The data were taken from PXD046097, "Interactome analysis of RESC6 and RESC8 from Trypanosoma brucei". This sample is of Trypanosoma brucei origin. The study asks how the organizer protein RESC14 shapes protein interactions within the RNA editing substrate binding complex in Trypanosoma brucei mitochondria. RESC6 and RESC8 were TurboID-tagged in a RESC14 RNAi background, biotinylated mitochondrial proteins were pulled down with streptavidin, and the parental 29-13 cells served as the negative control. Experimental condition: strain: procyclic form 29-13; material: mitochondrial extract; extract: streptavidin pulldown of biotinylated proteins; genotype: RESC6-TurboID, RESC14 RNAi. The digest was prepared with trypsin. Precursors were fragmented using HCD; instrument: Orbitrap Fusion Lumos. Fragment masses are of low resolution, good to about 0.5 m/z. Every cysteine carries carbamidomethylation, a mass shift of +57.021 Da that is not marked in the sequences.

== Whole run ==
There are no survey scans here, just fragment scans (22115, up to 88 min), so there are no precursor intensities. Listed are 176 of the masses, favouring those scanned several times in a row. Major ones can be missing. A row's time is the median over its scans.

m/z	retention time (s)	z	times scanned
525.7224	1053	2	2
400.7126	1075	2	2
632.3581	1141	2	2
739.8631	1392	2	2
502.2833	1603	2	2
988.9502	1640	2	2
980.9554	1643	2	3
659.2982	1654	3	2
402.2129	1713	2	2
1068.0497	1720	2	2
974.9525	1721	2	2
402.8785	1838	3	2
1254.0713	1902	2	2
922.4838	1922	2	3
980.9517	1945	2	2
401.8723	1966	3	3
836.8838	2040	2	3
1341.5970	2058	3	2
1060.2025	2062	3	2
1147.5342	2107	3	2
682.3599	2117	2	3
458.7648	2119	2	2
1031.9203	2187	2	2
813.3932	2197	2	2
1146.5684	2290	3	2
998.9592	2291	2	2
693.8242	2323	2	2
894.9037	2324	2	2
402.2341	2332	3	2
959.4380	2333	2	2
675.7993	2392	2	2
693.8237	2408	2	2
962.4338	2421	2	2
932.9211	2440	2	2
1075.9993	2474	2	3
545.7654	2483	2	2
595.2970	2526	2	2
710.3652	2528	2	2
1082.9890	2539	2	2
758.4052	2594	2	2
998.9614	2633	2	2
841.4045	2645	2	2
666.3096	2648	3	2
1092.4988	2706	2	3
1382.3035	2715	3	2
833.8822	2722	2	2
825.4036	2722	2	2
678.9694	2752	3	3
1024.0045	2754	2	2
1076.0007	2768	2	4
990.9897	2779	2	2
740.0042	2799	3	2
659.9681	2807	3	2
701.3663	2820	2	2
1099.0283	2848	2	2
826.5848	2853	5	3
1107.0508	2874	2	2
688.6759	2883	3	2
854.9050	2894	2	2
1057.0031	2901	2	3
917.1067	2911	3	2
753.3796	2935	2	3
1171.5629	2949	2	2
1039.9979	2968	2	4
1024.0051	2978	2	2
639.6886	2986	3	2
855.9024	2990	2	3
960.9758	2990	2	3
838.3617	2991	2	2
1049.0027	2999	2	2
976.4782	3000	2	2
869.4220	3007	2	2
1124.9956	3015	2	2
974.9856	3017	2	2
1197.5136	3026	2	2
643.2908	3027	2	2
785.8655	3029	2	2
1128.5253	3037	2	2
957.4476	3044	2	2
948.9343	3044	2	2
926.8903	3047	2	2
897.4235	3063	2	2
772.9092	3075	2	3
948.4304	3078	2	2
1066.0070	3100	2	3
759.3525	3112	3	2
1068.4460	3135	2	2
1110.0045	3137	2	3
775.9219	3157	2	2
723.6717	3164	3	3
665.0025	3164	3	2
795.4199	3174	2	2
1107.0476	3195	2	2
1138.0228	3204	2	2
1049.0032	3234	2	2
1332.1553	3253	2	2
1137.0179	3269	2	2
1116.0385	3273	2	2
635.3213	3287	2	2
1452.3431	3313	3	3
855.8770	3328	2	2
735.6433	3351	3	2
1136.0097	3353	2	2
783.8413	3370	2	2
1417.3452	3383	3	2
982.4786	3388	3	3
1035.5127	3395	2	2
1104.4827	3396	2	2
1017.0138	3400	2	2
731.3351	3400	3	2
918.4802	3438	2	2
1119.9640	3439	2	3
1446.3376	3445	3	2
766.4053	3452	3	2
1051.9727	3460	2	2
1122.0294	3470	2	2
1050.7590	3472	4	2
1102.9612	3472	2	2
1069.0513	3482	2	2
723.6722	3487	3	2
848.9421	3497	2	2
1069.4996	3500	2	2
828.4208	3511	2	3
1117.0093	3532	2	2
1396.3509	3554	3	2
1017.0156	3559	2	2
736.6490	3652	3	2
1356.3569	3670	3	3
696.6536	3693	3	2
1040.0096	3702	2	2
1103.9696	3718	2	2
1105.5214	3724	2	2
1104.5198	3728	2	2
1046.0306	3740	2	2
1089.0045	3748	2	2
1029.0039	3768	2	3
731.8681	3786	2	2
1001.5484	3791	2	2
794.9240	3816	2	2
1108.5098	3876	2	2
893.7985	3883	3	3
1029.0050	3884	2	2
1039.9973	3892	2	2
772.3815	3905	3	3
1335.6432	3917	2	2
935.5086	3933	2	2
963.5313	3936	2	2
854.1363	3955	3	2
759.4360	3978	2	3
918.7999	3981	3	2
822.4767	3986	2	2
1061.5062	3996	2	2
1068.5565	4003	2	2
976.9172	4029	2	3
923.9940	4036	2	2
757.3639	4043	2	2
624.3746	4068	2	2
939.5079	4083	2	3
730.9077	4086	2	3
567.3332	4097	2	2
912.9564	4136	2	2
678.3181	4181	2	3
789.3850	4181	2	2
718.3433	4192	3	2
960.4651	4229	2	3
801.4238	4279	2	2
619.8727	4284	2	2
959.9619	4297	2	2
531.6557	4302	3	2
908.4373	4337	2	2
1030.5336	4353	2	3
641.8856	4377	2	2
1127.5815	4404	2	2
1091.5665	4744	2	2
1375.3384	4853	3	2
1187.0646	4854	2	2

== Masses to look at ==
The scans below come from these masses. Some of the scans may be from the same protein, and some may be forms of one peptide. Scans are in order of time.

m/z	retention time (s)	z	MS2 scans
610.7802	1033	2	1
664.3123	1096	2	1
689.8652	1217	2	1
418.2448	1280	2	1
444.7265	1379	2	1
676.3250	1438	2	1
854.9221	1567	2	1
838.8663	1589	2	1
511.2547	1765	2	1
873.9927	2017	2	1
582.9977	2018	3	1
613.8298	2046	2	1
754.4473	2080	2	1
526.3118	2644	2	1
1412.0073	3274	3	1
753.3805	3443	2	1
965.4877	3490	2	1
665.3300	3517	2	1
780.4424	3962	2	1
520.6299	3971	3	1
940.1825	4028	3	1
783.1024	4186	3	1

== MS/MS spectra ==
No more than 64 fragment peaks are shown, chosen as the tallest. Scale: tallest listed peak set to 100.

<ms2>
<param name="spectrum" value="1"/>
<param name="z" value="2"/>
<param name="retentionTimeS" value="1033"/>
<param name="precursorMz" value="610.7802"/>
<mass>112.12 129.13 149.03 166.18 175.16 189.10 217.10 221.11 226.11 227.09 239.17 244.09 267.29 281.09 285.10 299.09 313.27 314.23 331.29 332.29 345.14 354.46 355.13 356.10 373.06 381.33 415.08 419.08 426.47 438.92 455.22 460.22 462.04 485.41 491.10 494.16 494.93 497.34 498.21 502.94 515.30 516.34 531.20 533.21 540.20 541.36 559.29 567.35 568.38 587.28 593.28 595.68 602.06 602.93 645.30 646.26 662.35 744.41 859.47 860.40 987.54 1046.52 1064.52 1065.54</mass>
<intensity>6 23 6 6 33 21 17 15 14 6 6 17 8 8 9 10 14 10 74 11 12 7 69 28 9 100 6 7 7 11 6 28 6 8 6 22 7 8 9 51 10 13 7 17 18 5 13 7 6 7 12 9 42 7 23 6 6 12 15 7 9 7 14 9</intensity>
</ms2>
Candidate sequences:
  SEQDVESDRR, 99%
Peak annotations:
175.16 → y1
331.29 → y2
533.21 → y4
662.35 → y5
381.33 → y6^2+
438.92 → y7^2+
502.94 → y8^2+
567.35 → y9^2+
217.10 → b2
345.14 → b3
460.22 → b4
559.29 → b5
1046.52 → b9
313.27 → y2-18
515.30 → y4-18
516.34 → y4-17
645.30 → y5-17
744.41 → y6-17
859.47 → y7-17
189.10 → a2
531.20 → a5
602.06 → prec-18^2+
646.26 → y5-17 isotope
860.40 → y7-17 isotope

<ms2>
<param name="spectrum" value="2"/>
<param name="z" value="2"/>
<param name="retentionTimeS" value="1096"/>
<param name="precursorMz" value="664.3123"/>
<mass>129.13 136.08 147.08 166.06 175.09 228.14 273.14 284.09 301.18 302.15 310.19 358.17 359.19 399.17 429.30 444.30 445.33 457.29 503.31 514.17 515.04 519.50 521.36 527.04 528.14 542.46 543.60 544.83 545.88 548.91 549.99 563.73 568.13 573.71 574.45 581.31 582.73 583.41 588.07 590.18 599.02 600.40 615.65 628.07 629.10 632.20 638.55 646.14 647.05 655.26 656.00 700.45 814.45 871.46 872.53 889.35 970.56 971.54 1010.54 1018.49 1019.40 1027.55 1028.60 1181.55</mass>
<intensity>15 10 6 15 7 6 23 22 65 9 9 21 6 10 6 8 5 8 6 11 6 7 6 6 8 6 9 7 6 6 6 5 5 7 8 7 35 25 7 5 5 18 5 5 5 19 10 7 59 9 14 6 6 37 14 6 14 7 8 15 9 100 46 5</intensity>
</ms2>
Candidate sequences:
  YHGVGNTAEHSR, 99%
Peak annotations:
175.09 → y1
399.17 → y3
700.45 → y6
814.45 → y7
871.46 → y8
970.56 → y9
1027.55 → y10
582.73 → y11^2+
301.18 → b2
358.17 → b3
457.29 → b4
581.31 → y5-18
1010.54 → y10-17
273.14 → a2
429.30 → a4
514.17 → b5 or y10^2+
655.26 → prec-18^2+
359.19 → b3 isotope
872.53 → y8 isotope
971.54 → y9 isotope
1028.60 → y10 isotope

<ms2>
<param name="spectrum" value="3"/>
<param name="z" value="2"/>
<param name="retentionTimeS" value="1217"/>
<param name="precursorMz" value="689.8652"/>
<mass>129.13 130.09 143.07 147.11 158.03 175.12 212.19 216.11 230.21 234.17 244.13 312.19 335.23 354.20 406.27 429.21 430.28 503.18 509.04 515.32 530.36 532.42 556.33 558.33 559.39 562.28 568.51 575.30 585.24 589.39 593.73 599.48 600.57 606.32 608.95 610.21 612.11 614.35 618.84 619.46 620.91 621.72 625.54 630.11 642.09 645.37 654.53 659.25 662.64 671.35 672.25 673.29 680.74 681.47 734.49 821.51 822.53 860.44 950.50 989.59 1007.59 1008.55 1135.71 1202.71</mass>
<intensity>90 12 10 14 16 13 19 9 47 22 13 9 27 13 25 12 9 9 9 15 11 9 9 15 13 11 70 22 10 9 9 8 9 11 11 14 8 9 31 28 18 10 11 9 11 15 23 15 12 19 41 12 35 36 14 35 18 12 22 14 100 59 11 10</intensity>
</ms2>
Candidate sequences:
  AATKGESGASLATSK, 99%
Peak annotations:
147.11 → y1
234.17 → y2
335.23 → y3
406.27 → y4
606.32 → y6
734.49 → y8
821.51 → y9
950.50 → y10
1007.59 → y11
1135.71 → y12
568.51 → y12^2+
618.84 → y13^2+
654.53 → y14^2+
143.07 → b2
244.13 → b3
429.21 → b5
558.33 → b6
645.37 → b7
860.44 → b10
129.13 → y1-18
589.39 → y6-17
354.20 → b4-18
530.36 → a6
216.11 → a3 or y2-18
680.74 → prec-18^2+
822.53 → y9 isotope
1008.55 → y11 isotope

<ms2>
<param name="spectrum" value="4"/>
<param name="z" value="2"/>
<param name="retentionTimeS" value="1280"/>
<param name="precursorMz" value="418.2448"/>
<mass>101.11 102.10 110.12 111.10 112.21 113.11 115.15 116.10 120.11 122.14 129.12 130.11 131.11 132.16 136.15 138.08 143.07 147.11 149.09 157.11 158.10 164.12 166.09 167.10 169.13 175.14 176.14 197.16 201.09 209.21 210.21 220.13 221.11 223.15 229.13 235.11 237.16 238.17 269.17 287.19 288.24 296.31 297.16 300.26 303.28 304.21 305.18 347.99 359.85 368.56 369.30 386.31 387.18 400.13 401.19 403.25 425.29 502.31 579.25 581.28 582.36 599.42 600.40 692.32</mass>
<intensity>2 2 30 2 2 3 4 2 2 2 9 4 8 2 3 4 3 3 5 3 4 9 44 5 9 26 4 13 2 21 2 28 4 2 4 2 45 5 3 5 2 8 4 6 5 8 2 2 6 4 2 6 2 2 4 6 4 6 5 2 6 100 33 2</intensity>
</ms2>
Candidate sequences:
  VHPVVER, 99%
Peak annotations:
175.14 → y1
304.21 → y2
403.25 → y3
502.31 → y4
599.42 → y5
237.16 → b2
157.11 → y1-18
158.10 → y1-17
287.19 → y2-17
582.36 → y5-17
220.13 → b2-17
209.21 → a2
110.12 → imm. H
600.40 → y5 isotope

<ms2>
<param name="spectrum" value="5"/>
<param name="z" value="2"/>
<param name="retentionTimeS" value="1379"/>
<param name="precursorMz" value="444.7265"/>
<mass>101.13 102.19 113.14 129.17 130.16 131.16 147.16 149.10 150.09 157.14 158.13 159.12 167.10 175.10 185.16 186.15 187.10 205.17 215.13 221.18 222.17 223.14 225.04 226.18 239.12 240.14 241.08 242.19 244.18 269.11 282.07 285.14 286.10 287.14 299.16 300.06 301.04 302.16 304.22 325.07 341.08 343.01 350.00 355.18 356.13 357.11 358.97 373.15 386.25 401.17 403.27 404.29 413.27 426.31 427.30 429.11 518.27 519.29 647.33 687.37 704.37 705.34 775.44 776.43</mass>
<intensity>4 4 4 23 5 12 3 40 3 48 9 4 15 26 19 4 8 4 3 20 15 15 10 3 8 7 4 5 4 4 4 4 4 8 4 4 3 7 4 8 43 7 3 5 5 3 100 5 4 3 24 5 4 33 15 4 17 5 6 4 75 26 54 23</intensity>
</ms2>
Candidate sequences:
  LAGEDVER, 99%
Peak annotations:
175.10 → y1
304.22 → y2
403.27 → y3
518.27 → y4
647.33 → y5
704.37 → y6
775.44 → y7
185.16 → b2
242.19 → b3
287.14 → y2-17
386.25 → y3-17
687.37 → y6-17
167.10 → b2-18
157.14 → a2 or y1-18
404.29 → y3 isotope
519.29 → y4 isotope
705.34 → y6 isotope
776.43 → y7 isotope

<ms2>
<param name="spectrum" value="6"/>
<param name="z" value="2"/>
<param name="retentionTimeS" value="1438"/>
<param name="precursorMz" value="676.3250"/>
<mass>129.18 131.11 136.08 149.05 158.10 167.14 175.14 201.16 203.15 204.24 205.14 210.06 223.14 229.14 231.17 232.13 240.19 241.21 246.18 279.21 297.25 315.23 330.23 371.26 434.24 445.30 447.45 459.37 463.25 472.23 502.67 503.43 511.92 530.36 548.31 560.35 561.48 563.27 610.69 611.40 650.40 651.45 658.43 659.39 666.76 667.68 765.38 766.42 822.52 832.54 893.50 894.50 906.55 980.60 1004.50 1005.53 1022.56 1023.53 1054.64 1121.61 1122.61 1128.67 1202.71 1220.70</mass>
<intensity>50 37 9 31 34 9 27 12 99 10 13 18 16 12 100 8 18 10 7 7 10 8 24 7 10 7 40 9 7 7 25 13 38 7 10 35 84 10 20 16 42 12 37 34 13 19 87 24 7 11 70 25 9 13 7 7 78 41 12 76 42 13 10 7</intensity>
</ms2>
Candidate sequences:
  MVVEKDSECVR, 99%
Peak annotations:
175.14 → y1
434.24 → y3
563.27 → y4
650.40 → y5
765.38 → y6
893.50 → y7
447.45 → y7^2+
1022.56 → y8
511.92 → y8^2+
1121.61 → y9
561.48 → y9^2+
1220.70 → y10
231.17 → b2
330.23 → b3
459.37 → b4
1004.50 → y8-18
1202.71 → y10-18
203.15 → a2
667.68 → prec-18^2+
651.45 → y5 isotope
766.42 → y6 isotope
894.50 → y7 isotope
1023.53 → y8 isotope
1122.61 → y9 isotope

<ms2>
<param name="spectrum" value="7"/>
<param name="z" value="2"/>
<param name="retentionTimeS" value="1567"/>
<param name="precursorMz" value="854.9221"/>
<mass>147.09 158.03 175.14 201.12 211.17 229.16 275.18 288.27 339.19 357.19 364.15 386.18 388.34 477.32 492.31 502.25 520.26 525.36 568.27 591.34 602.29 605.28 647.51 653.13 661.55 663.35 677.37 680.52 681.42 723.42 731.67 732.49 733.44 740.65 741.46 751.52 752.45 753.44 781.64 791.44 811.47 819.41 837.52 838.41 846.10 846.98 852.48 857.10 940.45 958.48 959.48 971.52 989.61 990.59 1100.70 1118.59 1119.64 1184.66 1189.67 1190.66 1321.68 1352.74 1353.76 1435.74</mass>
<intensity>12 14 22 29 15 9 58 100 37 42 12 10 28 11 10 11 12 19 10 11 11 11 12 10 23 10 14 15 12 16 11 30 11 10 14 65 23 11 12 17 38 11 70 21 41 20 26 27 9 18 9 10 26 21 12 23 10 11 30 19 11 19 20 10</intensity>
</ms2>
Candidate sequences:
  EVQYAEHTPEHIGAK, 99%
Peak annotations:
147.09 → y1
275.18 → y3
388.34 → y4
525.36 → y5
751.52 → y7
852.48 → y8
989.61 → y9
1118.59 → y10
1189.67 → y11
1352.74 → y12
229.16 → b2
357.19 → b3
520.26 → b4
591.34 → b5
958.48 → b8
1184.66 → b10
1321.68 → b11
971.52 → y9-18
211.17 → b2-18
339.19 → b3-18
502.25 → b4-18
940.45 → b8-18
492.31 → a4
201.12 → a2 or y2-17
846.10 → prec-18^2+
752.45 → y7 isotope
959.48 → b8 isotope
990.59 → y9 isotope
1119.64 → y10 isotope
1190.66 → y11 isotope
1353.76 → y12 isotope

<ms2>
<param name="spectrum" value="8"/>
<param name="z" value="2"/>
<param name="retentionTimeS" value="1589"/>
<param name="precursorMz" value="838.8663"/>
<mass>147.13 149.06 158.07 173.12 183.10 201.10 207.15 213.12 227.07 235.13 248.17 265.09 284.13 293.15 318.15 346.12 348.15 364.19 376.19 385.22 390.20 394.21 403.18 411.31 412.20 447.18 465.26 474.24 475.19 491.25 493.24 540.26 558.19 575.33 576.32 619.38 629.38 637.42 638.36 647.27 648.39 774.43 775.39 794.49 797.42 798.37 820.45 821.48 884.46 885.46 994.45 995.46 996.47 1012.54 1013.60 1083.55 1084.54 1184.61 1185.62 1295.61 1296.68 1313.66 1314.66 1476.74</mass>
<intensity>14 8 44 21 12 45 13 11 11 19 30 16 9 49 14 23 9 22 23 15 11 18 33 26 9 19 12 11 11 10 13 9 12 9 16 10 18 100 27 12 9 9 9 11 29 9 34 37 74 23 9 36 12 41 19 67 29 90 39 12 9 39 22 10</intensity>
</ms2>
Candidate sequences:
  EAYETAQSCPEYTK, 90%
Peak annotations:
147.13 → y1
248.17 → y2
411.31 → y3
540.26 → y4
637.42 → y5
797.42 → y6
884.46 → y7
1012.54 → y8
1083.55 → y9
1184.61 → y10
1313.66 → y11
1476.74 → y12
774.43 → y13^2+
201.10 → b2
364.19 → b3
493.24 → b4
394.21 → y3-17
619.38 → y5-18
994.45 → y8-18
995.46 → y8-17
1295.61 → y11-18
183.10 → b2-18
346.12 → b3-18
475.19 → b4-18
576.32 → b5-18
647.27 → b6-18
775.39 → b7-18
173.12 → a2
465.26 → a4
412.20 → y3 isotope
638.36 → y5 isotope
798.37 → y6 isotope
885.46 → y7 isotope
996.47 → y8-17 isotope
1013.60 → y8 isotope
1084.54 → y9 isotope
1185.62 → y10 isotope
1296.68 → y11-18 isotope
1314.66 → y11 isotope

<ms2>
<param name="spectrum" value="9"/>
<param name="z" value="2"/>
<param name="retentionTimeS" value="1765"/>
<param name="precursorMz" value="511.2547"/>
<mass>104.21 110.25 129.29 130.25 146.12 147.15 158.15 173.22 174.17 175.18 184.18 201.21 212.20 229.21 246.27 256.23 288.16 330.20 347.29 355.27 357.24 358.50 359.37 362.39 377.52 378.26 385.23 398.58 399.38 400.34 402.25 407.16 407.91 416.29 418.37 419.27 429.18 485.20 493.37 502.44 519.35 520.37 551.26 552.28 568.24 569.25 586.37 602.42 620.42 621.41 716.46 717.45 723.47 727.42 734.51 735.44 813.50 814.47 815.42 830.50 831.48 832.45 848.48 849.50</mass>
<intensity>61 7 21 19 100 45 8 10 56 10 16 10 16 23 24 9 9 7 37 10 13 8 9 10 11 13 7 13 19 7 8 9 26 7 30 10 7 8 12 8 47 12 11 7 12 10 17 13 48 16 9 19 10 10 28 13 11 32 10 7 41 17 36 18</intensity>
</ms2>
Candidate sequences:
  [+42.0106]-MNNTTATVK, 99%
Peak annotations:
246.27 → y2
347.29 → y3
418.37 → y4
519.35 → y5
620.42 → y6
734.51 → y7
848.48 → y8
174.17 → b1
288.16 → b2
402.25 → b3
229.21 → y2-17
330.20 → y3-17
602.42 → y6-18
716.46 → y7-18
717.45 → y7-17
830.50 → y8-18
831.48 → y8-17
385.23 → b3-17
485.20 → b4-18
586.37 → b5-18
146.12 → a1
502.44 → prec-18^2+
104.21 → imm. M
419.27 → y4 isotope
520.37 → y5 isotope
621.41 → y6 isotope
735.44 → y7 isotope
832.45 → y8-17 isotope
849.50 → y8 isotope

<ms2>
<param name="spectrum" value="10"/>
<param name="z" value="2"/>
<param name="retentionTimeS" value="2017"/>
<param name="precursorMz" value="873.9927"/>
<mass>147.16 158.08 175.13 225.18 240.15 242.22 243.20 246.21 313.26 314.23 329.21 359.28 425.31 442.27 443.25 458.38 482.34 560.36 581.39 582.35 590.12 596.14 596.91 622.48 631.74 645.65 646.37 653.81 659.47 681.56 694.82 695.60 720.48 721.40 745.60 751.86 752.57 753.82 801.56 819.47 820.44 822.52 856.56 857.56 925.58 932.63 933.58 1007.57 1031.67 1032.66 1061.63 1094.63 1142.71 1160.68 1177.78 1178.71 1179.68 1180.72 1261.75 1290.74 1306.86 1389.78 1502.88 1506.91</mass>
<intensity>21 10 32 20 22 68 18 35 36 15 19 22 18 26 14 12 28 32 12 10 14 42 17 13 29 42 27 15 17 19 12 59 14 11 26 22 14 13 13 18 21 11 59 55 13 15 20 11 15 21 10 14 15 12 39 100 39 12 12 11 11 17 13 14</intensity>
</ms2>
Candidate sequences:
  LQAEKPGVHDDVVLVK, 99%
Peak annotations:
147.16 → y1
246.21 → y2
359.28 → y3
458.38 → y4
1177.78 → y11
242.22 → b2
313.26 → b3
442.27 → b4
596.14 → b11^2+
645.65 → b12^2+
1160.68 → y11-17
225.18 → b2-17
425.31 → b4-17
932.63 → a9
1261.75 → a12

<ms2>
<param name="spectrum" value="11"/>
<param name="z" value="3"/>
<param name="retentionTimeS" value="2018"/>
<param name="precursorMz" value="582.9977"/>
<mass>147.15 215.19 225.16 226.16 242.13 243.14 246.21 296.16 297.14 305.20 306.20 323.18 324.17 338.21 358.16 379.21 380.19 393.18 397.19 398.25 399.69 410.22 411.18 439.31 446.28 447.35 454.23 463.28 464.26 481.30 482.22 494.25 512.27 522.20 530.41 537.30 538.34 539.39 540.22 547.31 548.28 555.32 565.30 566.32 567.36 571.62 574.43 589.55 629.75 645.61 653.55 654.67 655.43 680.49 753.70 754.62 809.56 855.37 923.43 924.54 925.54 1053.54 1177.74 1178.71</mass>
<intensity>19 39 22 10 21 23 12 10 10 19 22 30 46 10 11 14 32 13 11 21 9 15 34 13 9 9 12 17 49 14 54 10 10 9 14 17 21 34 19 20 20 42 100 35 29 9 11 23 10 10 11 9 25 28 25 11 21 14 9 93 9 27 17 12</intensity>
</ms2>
Same neutral mass as scan 10, at another charge and at about the same time. Recurring here: scan 10's b2, b12^2+, y1, y2 and y11.
Candidate sequences:
  LQAEKPGVHDDVVLVK, 98%
Peak annotations:
147.15 → y1
246.21 → y2
924.54 → y8
512.27 → y9^2+
1177.74 → y11
589.55 → y11^2+
653.55 → y12^2+
753.70 → y14^2+
242.13 → b2
538.34 → b10^2+
645.61 → b12^2+
539.39 → y5-18
655.43 → y6-17
225.16 → b2-17
296.16 → b3-17
925.54 → y8 isotope
1178.71 → y11 isotope

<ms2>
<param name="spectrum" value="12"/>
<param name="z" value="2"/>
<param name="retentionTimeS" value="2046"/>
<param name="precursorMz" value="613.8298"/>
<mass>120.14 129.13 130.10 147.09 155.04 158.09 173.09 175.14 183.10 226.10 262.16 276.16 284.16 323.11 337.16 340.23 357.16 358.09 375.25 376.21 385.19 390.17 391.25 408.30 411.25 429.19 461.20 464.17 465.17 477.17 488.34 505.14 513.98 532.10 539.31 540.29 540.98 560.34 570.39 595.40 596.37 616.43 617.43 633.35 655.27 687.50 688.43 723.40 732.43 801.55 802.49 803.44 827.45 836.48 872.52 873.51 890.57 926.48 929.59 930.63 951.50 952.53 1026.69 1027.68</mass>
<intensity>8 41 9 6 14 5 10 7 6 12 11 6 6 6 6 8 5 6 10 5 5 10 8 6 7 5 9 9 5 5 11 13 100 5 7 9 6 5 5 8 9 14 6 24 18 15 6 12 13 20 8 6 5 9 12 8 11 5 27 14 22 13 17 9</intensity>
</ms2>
Candidate sequences:
  EAPGANAQLLSR, 99%
Peak annotations:
175.14 → y1
262.16 → y2
375.25 → y3
488.34 → y4
616.43 → y5
687.50 → y6
801.55 → y7
872.52 → y8
929.59 → y9
1026.69 → y10
513.98 → y10^2+
540.29 → b6
158.09 → y1-17
183.10 → b2-18
337.16 → b4-18
408.30 → b5-18
173.09 → a2
617.43 → y5 isotope
688.43 → y6 isotope
802.49 → y7 isotope
873.51 → y8 isotope
930.63 → y9 isotope
1027.68 → y10 isotope

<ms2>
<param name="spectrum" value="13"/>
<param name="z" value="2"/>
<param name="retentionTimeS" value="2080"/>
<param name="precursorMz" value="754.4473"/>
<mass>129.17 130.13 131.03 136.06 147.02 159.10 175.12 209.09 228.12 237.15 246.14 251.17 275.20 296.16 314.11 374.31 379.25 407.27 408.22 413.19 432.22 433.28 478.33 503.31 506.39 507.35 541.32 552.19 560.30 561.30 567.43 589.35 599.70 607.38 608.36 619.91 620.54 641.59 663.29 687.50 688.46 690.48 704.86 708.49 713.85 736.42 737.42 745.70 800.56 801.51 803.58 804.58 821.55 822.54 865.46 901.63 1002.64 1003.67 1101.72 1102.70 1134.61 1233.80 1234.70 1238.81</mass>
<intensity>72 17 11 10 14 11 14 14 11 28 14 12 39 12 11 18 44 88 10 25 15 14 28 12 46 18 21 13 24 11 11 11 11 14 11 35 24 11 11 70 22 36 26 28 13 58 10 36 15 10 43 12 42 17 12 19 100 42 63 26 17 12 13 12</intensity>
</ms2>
Candidate sequences:
  VGLHVTTIPSEVKK, 99%
Peak annotations:
147.02 → y1
275.20 → y2
374.31 → y3
503.31 → y4
687.50 → y6
800.56 → y7
901.63 → y8
1002.64 → y9
1101.72 → y10
1238.81 → y11
619.91 → y11^2+
407.27 → b4
506.39 → b5
607.38 → b6
708.49 → b7
821.55 → b8
1134.61 → b11
1233.80 → b12
589.35 → b6-18
690.48 → b7-18
803.58 → b8-18
129.17 → a2
478.33 → a5
745.70 → prec-18^2+
408.22 → b4 isotope
507.35 → b5 isotope
688.46 → y6 isotope
804.58 → b8-18 isotope
822.54 → b8 isotope
1003.67 → y9 isotope
1102.70 → y10 isotope

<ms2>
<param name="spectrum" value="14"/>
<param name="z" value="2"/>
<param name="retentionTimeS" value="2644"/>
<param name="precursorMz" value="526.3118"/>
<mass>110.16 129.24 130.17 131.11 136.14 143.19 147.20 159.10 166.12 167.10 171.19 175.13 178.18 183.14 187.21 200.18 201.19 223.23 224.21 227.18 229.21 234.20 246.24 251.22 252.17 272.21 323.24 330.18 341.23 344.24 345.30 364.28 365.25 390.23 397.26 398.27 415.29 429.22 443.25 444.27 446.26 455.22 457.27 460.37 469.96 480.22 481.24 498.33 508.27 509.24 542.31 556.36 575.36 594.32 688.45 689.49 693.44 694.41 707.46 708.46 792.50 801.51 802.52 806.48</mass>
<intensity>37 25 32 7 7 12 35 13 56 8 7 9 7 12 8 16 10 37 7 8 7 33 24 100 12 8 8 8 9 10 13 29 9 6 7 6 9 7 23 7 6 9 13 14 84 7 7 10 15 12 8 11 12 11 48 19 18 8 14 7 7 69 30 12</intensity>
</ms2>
Candidate sequences:
  IHILDDVVK, 99%
Peak annotations:
147.20 → y1
246.24 → y2
345.30 → y3
460.37 → y4
575.36 → y5
688.45 → y6
801.51 → y7
469.96 → y8^2+
251.22 → b2
364.28 → b3
707.46 → b6
806.48 → b7
129.24 → y1-18
130.17 → y1-17
229.21 → y2-17
223.23 → a2
110.16 → imm. H
365.25 → b3 isotope
689.49 → y6 isotope
708.46 → b6 isotope
802.52 → y7 isotope

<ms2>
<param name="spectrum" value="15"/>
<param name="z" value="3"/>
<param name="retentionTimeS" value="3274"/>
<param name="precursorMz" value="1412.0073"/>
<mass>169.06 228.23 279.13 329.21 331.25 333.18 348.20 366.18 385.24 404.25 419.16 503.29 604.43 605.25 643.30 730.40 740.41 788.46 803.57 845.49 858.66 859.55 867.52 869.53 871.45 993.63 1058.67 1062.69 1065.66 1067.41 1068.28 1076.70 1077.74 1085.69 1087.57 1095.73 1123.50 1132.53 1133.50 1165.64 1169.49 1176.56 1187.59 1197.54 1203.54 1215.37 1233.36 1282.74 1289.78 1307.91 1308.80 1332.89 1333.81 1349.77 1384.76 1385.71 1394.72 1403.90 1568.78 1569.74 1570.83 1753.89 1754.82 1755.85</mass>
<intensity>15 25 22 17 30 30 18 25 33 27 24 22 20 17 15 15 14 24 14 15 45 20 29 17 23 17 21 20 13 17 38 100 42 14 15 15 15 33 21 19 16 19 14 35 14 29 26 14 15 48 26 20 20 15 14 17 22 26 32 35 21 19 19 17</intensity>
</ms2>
Candidate sequences: unidentified

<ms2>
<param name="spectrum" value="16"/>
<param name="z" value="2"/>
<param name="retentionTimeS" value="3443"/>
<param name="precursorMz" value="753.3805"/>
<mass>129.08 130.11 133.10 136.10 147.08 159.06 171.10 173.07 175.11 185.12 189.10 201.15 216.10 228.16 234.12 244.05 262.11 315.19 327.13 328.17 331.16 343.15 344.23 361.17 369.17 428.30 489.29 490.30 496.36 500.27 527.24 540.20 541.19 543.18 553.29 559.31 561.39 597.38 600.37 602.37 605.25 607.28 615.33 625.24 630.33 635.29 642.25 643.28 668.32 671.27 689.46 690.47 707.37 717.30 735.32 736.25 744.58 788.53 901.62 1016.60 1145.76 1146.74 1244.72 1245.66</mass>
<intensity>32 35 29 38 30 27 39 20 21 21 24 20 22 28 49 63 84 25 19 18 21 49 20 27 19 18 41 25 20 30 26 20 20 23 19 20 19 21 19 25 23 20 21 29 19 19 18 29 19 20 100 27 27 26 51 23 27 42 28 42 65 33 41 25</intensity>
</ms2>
Candidate sequences:
  CTVEDLVSLNIDK, 99%
Peak annotations:
147.08 → y1
489.29 → y4
602.37 → y5
689.46 → y6
788.53 → y7
901.62 → y8
1016.60 → y9
1145.76 → y10
1244.72 → y11
361.17 → b3
605.25 → b5
129.08 → y1-18
130.11 → y1-17
244.05 → b2-18
343.15 → b3-18
133.10 → a1
234.12 → a2
262.11 → b2 or y2
744.58 → prec-18^2+
690.47 → y6 isotope
1146.74 → y10 isotope
1245.66 → y11 isotope

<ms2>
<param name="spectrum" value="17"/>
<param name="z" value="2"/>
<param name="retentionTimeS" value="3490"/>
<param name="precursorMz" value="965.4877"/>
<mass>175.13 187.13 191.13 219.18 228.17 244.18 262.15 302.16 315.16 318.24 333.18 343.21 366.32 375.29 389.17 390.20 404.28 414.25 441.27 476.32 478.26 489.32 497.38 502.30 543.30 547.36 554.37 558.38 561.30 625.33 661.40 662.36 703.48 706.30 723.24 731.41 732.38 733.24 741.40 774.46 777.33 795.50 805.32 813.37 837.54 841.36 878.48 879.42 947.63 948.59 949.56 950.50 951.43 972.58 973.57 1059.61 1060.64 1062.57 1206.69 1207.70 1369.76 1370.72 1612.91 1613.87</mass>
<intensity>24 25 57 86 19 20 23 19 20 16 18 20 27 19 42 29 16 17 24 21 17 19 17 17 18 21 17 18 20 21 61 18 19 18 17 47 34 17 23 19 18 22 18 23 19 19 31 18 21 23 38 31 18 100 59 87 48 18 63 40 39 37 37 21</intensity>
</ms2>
Candidate sequences:
  AFVGGEYFSPTINATLDK, 99%
Peak annotations:
262.15 → y2
476.32 → y4
547.36 → y5
661.40 → y6
774.46 → y7
972.58 → y9
1059.61 → y10
1206.69 → y11
1369.76 → y12
1612.91 → y15
219.18 → b2
318.24 → b3
561.30 → b6
244.18 → y2-18
414.25 → b5-18
543.30 → b6-18
706.30 → b7-18
191.13 → a2
404.28 → a5
375.29 → y3 or b4
662.36 → y6 isotope
973.57 → y9 isotope
1060.64 → y10 isotope
1207.70 → y11 isotope
1370.72 → y12 isotope
1613.87 → y15 isotope

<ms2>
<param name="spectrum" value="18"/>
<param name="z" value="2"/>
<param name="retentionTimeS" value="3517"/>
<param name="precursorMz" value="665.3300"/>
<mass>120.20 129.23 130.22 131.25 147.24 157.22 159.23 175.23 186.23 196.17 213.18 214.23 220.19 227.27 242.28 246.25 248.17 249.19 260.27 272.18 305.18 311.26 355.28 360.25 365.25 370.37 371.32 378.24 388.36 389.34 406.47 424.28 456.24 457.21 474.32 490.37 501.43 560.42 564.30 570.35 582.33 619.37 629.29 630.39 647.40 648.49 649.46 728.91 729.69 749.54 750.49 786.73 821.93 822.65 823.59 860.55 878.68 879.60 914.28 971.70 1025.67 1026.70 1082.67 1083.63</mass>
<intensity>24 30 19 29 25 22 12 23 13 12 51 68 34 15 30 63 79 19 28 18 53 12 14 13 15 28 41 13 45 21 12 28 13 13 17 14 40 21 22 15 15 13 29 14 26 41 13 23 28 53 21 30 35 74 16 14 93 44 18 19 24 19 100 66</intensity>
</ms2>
Candidate sequences:
  SCGFETFIQLK, 99%
Peak annotations:
147.24 → y1
260.27 → y2
388.36 → y3
501.43 → y4
648.49 → y5
749.54 → y6
878.68 → y7
1025.67 → y8
1082.67 → y9
248.17 → b2
305.18 → b3
129.23 → y1-18
242.28 → y2-18
370.37 → y3-18
371.32 → y3-17
860.55 → y7-18
220.19 → a2
424.28 → a4
120.20 → imm. F
649.46 → y5 isotope
750.49 → y6 isotope
879.60 → y7 isotope
1026.70 → y8 isotope
1083.63 → y9 isotope

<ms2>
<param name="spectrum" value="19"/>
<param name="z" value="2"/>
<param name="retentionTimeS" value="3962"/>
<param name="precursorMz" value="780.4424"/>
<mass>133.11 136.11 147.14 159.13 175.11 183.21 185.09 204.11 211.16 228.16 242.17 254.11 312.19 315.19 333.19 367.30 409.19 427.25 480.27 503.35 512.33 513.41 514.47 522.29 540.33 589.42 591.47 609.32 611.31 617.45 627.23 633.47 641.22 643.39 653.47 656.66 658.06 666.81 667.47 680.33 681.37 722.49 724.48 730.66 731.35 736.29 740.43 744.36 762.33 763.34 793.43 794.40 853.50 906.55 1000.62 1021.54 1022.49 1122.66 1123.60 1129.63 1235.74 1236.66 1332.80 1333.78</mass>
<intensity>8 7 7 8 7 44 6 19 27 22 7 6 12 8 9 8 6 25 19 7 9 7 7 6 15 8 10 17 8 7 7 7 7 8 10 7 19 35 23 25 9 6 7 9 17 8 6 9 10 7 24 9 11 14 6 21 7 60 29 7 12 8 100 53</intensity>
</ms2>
Candidate sequences:
  VKPLTDILAEFEGK, 99%
Peak annotations:
147.14 → y1
204.11 → y2
333.19 → y3
480.27 → y4
609.32 → y5
680.33 → y6
793.43 → y7
906.55 → y8
1021.54 → y9
1122.66 → y10
1235.74 → y11
1332.80 → y12
666.81 → y12^2+
228.16 → b2
315.19 → y3-18
658.06 → y12-18^2+
211.16 → b2-17
522.29 → b5-17
681.37 → y6 isotope
794.40 → y7 isotope
1022.49 → y9 isotope
1123.60 → y10 isotope
1236.66 → y11 isotope
1333.78 → y12 isotope

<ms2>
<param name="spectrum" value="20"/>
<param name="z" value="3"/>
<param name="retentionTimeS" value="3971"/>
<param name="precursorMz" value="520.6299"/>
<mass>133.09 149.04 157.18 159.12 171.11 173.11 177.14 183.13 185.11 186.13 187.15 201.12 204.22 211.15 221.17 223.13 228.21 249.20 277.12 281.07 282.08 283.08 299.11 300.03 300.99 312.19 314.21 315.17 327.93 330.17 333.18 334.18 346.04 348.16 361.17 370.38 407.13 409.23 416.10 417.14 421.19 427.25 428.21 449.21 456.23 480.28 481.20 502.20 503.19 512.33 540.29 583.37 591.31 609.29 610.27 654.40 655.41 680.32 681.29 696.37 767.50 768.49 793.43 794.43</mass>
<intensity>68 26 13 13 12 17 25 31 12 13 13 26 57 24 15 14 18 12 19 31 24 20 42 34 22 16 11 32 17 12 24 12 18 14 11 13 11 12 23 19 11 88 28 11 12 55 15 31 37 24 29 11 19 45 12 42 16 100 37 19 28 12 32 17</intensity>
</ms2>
Same neutral mass as scan 19, at another charge and at about the same time. The peaks in common include that scan's b2, y2, y3, y4, y5, y6 and y7.
Candidate sequences:
  VKPLTDILAEFEGK, 99%
Peak annotations:
204.22 → y2
333.18 → y3
480.28 → y4
609.29 → y5
680.32 → y6
793.43 → y7
228.21 → b2
654.40 → b6
327.93 → b6^2+
767.50 → b7
186.13 → y2-18
187.15 → y2-17
591.31 → y5-18
211.15 → b2-17
481.20 → y4 isotope
610.27 → y5 isotope
655.41 → b6 isotope
681.29 → y6 isotope
768.49 → b7 isotope
794.43 → y7 isotope

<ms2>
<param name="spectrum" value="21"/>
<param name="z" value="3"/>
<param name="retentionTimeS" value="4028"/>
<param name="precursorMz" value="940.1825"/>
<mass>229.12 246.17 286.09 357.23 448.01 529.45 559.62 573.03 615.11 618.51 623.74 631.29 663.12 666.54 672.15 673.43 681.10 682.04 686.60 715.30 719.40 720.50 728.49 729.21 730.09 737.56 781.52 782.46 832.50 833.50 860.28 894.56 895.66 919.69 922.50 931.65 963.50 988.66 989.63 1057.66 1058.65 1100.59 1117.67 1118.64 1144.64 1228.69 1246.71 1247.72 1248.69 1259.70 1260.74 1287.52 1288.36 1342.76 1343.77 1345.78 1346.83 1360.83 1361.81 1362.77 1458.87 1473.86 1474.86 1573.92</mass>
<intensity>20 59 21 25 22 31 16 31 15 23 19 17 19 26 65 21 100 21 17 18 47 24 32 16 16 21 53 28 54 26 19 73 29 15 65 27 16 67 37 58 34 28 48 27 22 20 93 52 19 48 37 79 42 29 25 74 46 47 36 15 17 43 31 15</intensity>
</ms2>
Candidate sequences:
  SLRPLVDLYSDTLVEEGVLTKEDVK, 90%
Peak annotations:
246.17 → y2
618.51 → y5
719.40 → y6
832.50 → y7
931.65 → y8
988.66 → y9
1117.67 → y10
1246.71 → y11
1345.78 → y12
673.43 → y12^2+
1458.87 → y13
730.09 → y13^2+
357.23 → b3
666.54 → b6
781.52 → b7
894.56 → b8
448.01 → b8^2+
1057.66 → b9
529.45 → b9^2+
1144.64 → b10
573.03 → b10^2+
1259.70 → b11
1360.83 → b12
681.10 → b12^2+
1473.86 → b13
737.56 → b13^2+
1287.52 → b23^2+
229.12 → y2-17
1100.59 → y10-17
1228.69 → y11-18
1342.76 → b12-18
672.15 → b12-18^2+
728.49 → b13-18^2+
720.50 → y6 isotope
782.46 → b7 isotope
833.50 → y7 isotope
895.66 → b8 isotope
989.63 → y9 isotope
1058.65 → b9 isotope
1118.64 → y10 isotope
1247.72 → y11 isotope
1260.74 → b11 isotope
1343.77 → b12-18 isotope
1346.83 → y12 isotope
1361.81 → b12 isotope
1474.86 → b13 isotope

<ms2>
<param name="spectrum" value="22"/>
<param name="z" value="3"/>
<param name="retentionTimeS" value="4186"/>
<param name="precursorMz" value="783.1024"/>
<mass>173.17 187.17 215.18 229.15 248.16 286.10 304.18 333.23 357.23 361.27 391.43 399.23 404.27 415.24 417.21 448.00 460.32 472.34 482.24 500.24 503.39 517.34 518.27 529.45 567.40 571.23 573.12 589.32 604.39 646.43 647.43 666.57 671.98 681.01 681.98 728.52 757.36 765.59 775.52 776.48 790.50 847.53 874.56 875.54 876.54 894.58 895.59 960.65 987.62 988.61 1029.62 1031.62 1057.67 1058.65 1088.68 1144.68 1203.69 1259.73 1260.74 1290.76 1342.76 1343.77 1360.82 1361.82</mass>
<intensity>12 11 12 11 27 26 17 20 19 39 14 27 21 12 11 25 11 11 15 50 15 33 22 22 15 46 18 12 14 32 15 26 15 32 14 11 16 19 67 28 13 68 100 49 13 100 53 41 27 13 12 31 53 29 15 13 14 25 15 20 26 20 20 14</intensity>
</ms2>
Relative to scan 21, the neutral mass is about 471.24 Da lighter. Recurring here: scan 21's b8^2+, b9, b9^2+, b10, b10^2+, b11, b12 and b12^2+. Moved by the same mass: scan 21's y6 to 248.16 (y2 here), y7 to 361.27 (y3 here), y8 to 460.32 (y4 here), y9 to 517.34 (y5 here), y10 to 646.43 (y6 here).
Candidate sequences:
  SLRPLVDLYSDTLVEEGVLTK, 99%
Peak annotations:
248.16 → y2
361.27 → y3
460.32 → y4
517.34 → y5
646.43 → y6
775.52 → y7
874.56 → y8
987.62 → y9
1088.68 → y10
1203.69 → y11
1290.76 → y12
357.23 → b3
567.40 → b5
666.57 → b6
391.43 → b7^2+
894.58 → b8
448.00 → b8^2+
1057.67 → b9
529.45 → b9^2+
1144.68 → b10
573.12 → b10^2+
1259.73 → b11
1360.82 → b12
681.01 → b12^2+
1342.76 → b12-18
671.98 → b12-18^2+
728.52 → b13-18^2+
173.17 → a2
1029.62 → a9
647.43 → y6 isotope
776.48 → y7 isotope
875.54 → y8 isotope
895.59 → b8 isotope
988.61 → y9 isotope
1058.65 → b9 isotope
1260.74 → b11 isotope
1343.77 → b12-18 isotope
1361.82 → b12 isotope

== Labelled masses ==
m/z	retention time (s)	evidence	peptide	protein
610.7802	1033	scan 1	SEQDVESDRR	2-oxoglutarate dehydrogenase subunit, putative (Q387A7)
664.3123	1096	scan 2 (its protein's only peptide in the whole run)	YHGVGNTAEHSR	60S ribosomal subunit protein L31, putative (Q38DH8) (rests on one peptide)
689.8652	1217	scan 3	AATKGESGASLATSK	DNA repair protein, putative (Q384L8)
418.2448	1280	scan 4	VHPVVER	2-oxoglutarate dehydrogenase subunit, putative (Q387A7)
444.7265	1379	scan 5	LAGEDVER	2-oxoglutarate dehydrogenase subunit, putative (Q387A7)
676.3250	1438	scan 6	MVVEKDSECVR	2-oxoglutarate dehydrogenase subunit, putative (Q387A7)
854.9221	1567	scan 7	EVQYAEHTPEHIGAK	Tb07.13M20.420
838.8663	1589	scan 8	EAYETAQSCPEYTK	2-oxoglutarate dehydrogenase subunit, putative (Q387A7)
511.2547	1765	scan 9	[+42.0106]-MNNTTATVK	H1B80
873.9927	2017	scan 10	LQAEKPGVHDDVVLVK	2-oxoglutarate dehydrogenase subunit, putative (Q387A7)
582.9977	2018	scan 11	LQAEKPGVHDDVVLVK	2-oxoglutarate dehydrogenase subunit, putative (Q387A7)
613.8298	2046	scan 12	EAPGANAQLLSR	Tb06.26G9.610
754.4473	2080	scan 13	VGLHVTTIPSEVKK	2-oxoglutarate dehydrogenase subunit, putative (Q387A7)
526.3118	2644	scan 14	IHILDDVVK	2-oxoglutarate dehydrogenase subunit, putative (Q387A7)
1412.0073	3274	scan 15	unassigned	-
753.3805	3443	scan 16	CTVEDLVSLNIDK	Tb06.26G9.610
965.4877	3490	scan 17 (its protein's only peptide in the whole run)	AFVGGEYFSPTINATLDK	Methionyl-trna formyltransferase (Q381N8) (rests on one peptide)
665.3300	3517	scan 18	SCGFETFIQLK	2-oxoglutarate dehydrogenase subunit, putative (Q387A7)
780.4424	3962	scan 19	VKPLTDILAEFEGK	2-oxoglutarate dehydrogenase subunit, putative (Q387A7)
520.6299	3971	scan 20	VKPLTDILAEFEGK	2-oxoglutarate dehydrogenase subunit, putative (Q387A7)
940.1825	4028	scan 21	SLRPLVDLYSDTLVEEGVLTKEDVK	2-oxoglutarate dehydrogenase subunit, putative (Q387A7)
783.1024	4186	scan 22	SLRPLVDLYSDTLVEEGVLTK	2-oxoglutarate dehydrogenase subunit, putative (Q387A7)

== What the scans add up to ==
- Scans 1, 4, 5, 6, 8, 10, 11, 13, 14, 18, 19, 20, 21 and 22: 12 peptides of 2-oxoglutarate dehydrogenase subunit, putative (Tb11.47.0004, Q387A7). These scans cover residues 126-135, 225-244, 296-309, 365-375, 505-529, 541-554, 596-616, 653-660 and 897-912 of its 1008 residues.
- Scans 12 and 16: 2 peptides of 3-hydroxy-3-methylglutaryl coenzyme A reductase (Tb06.26G9.610, Q587C0). These scans cover residues 287-299 and 390-401 of its 434 residues.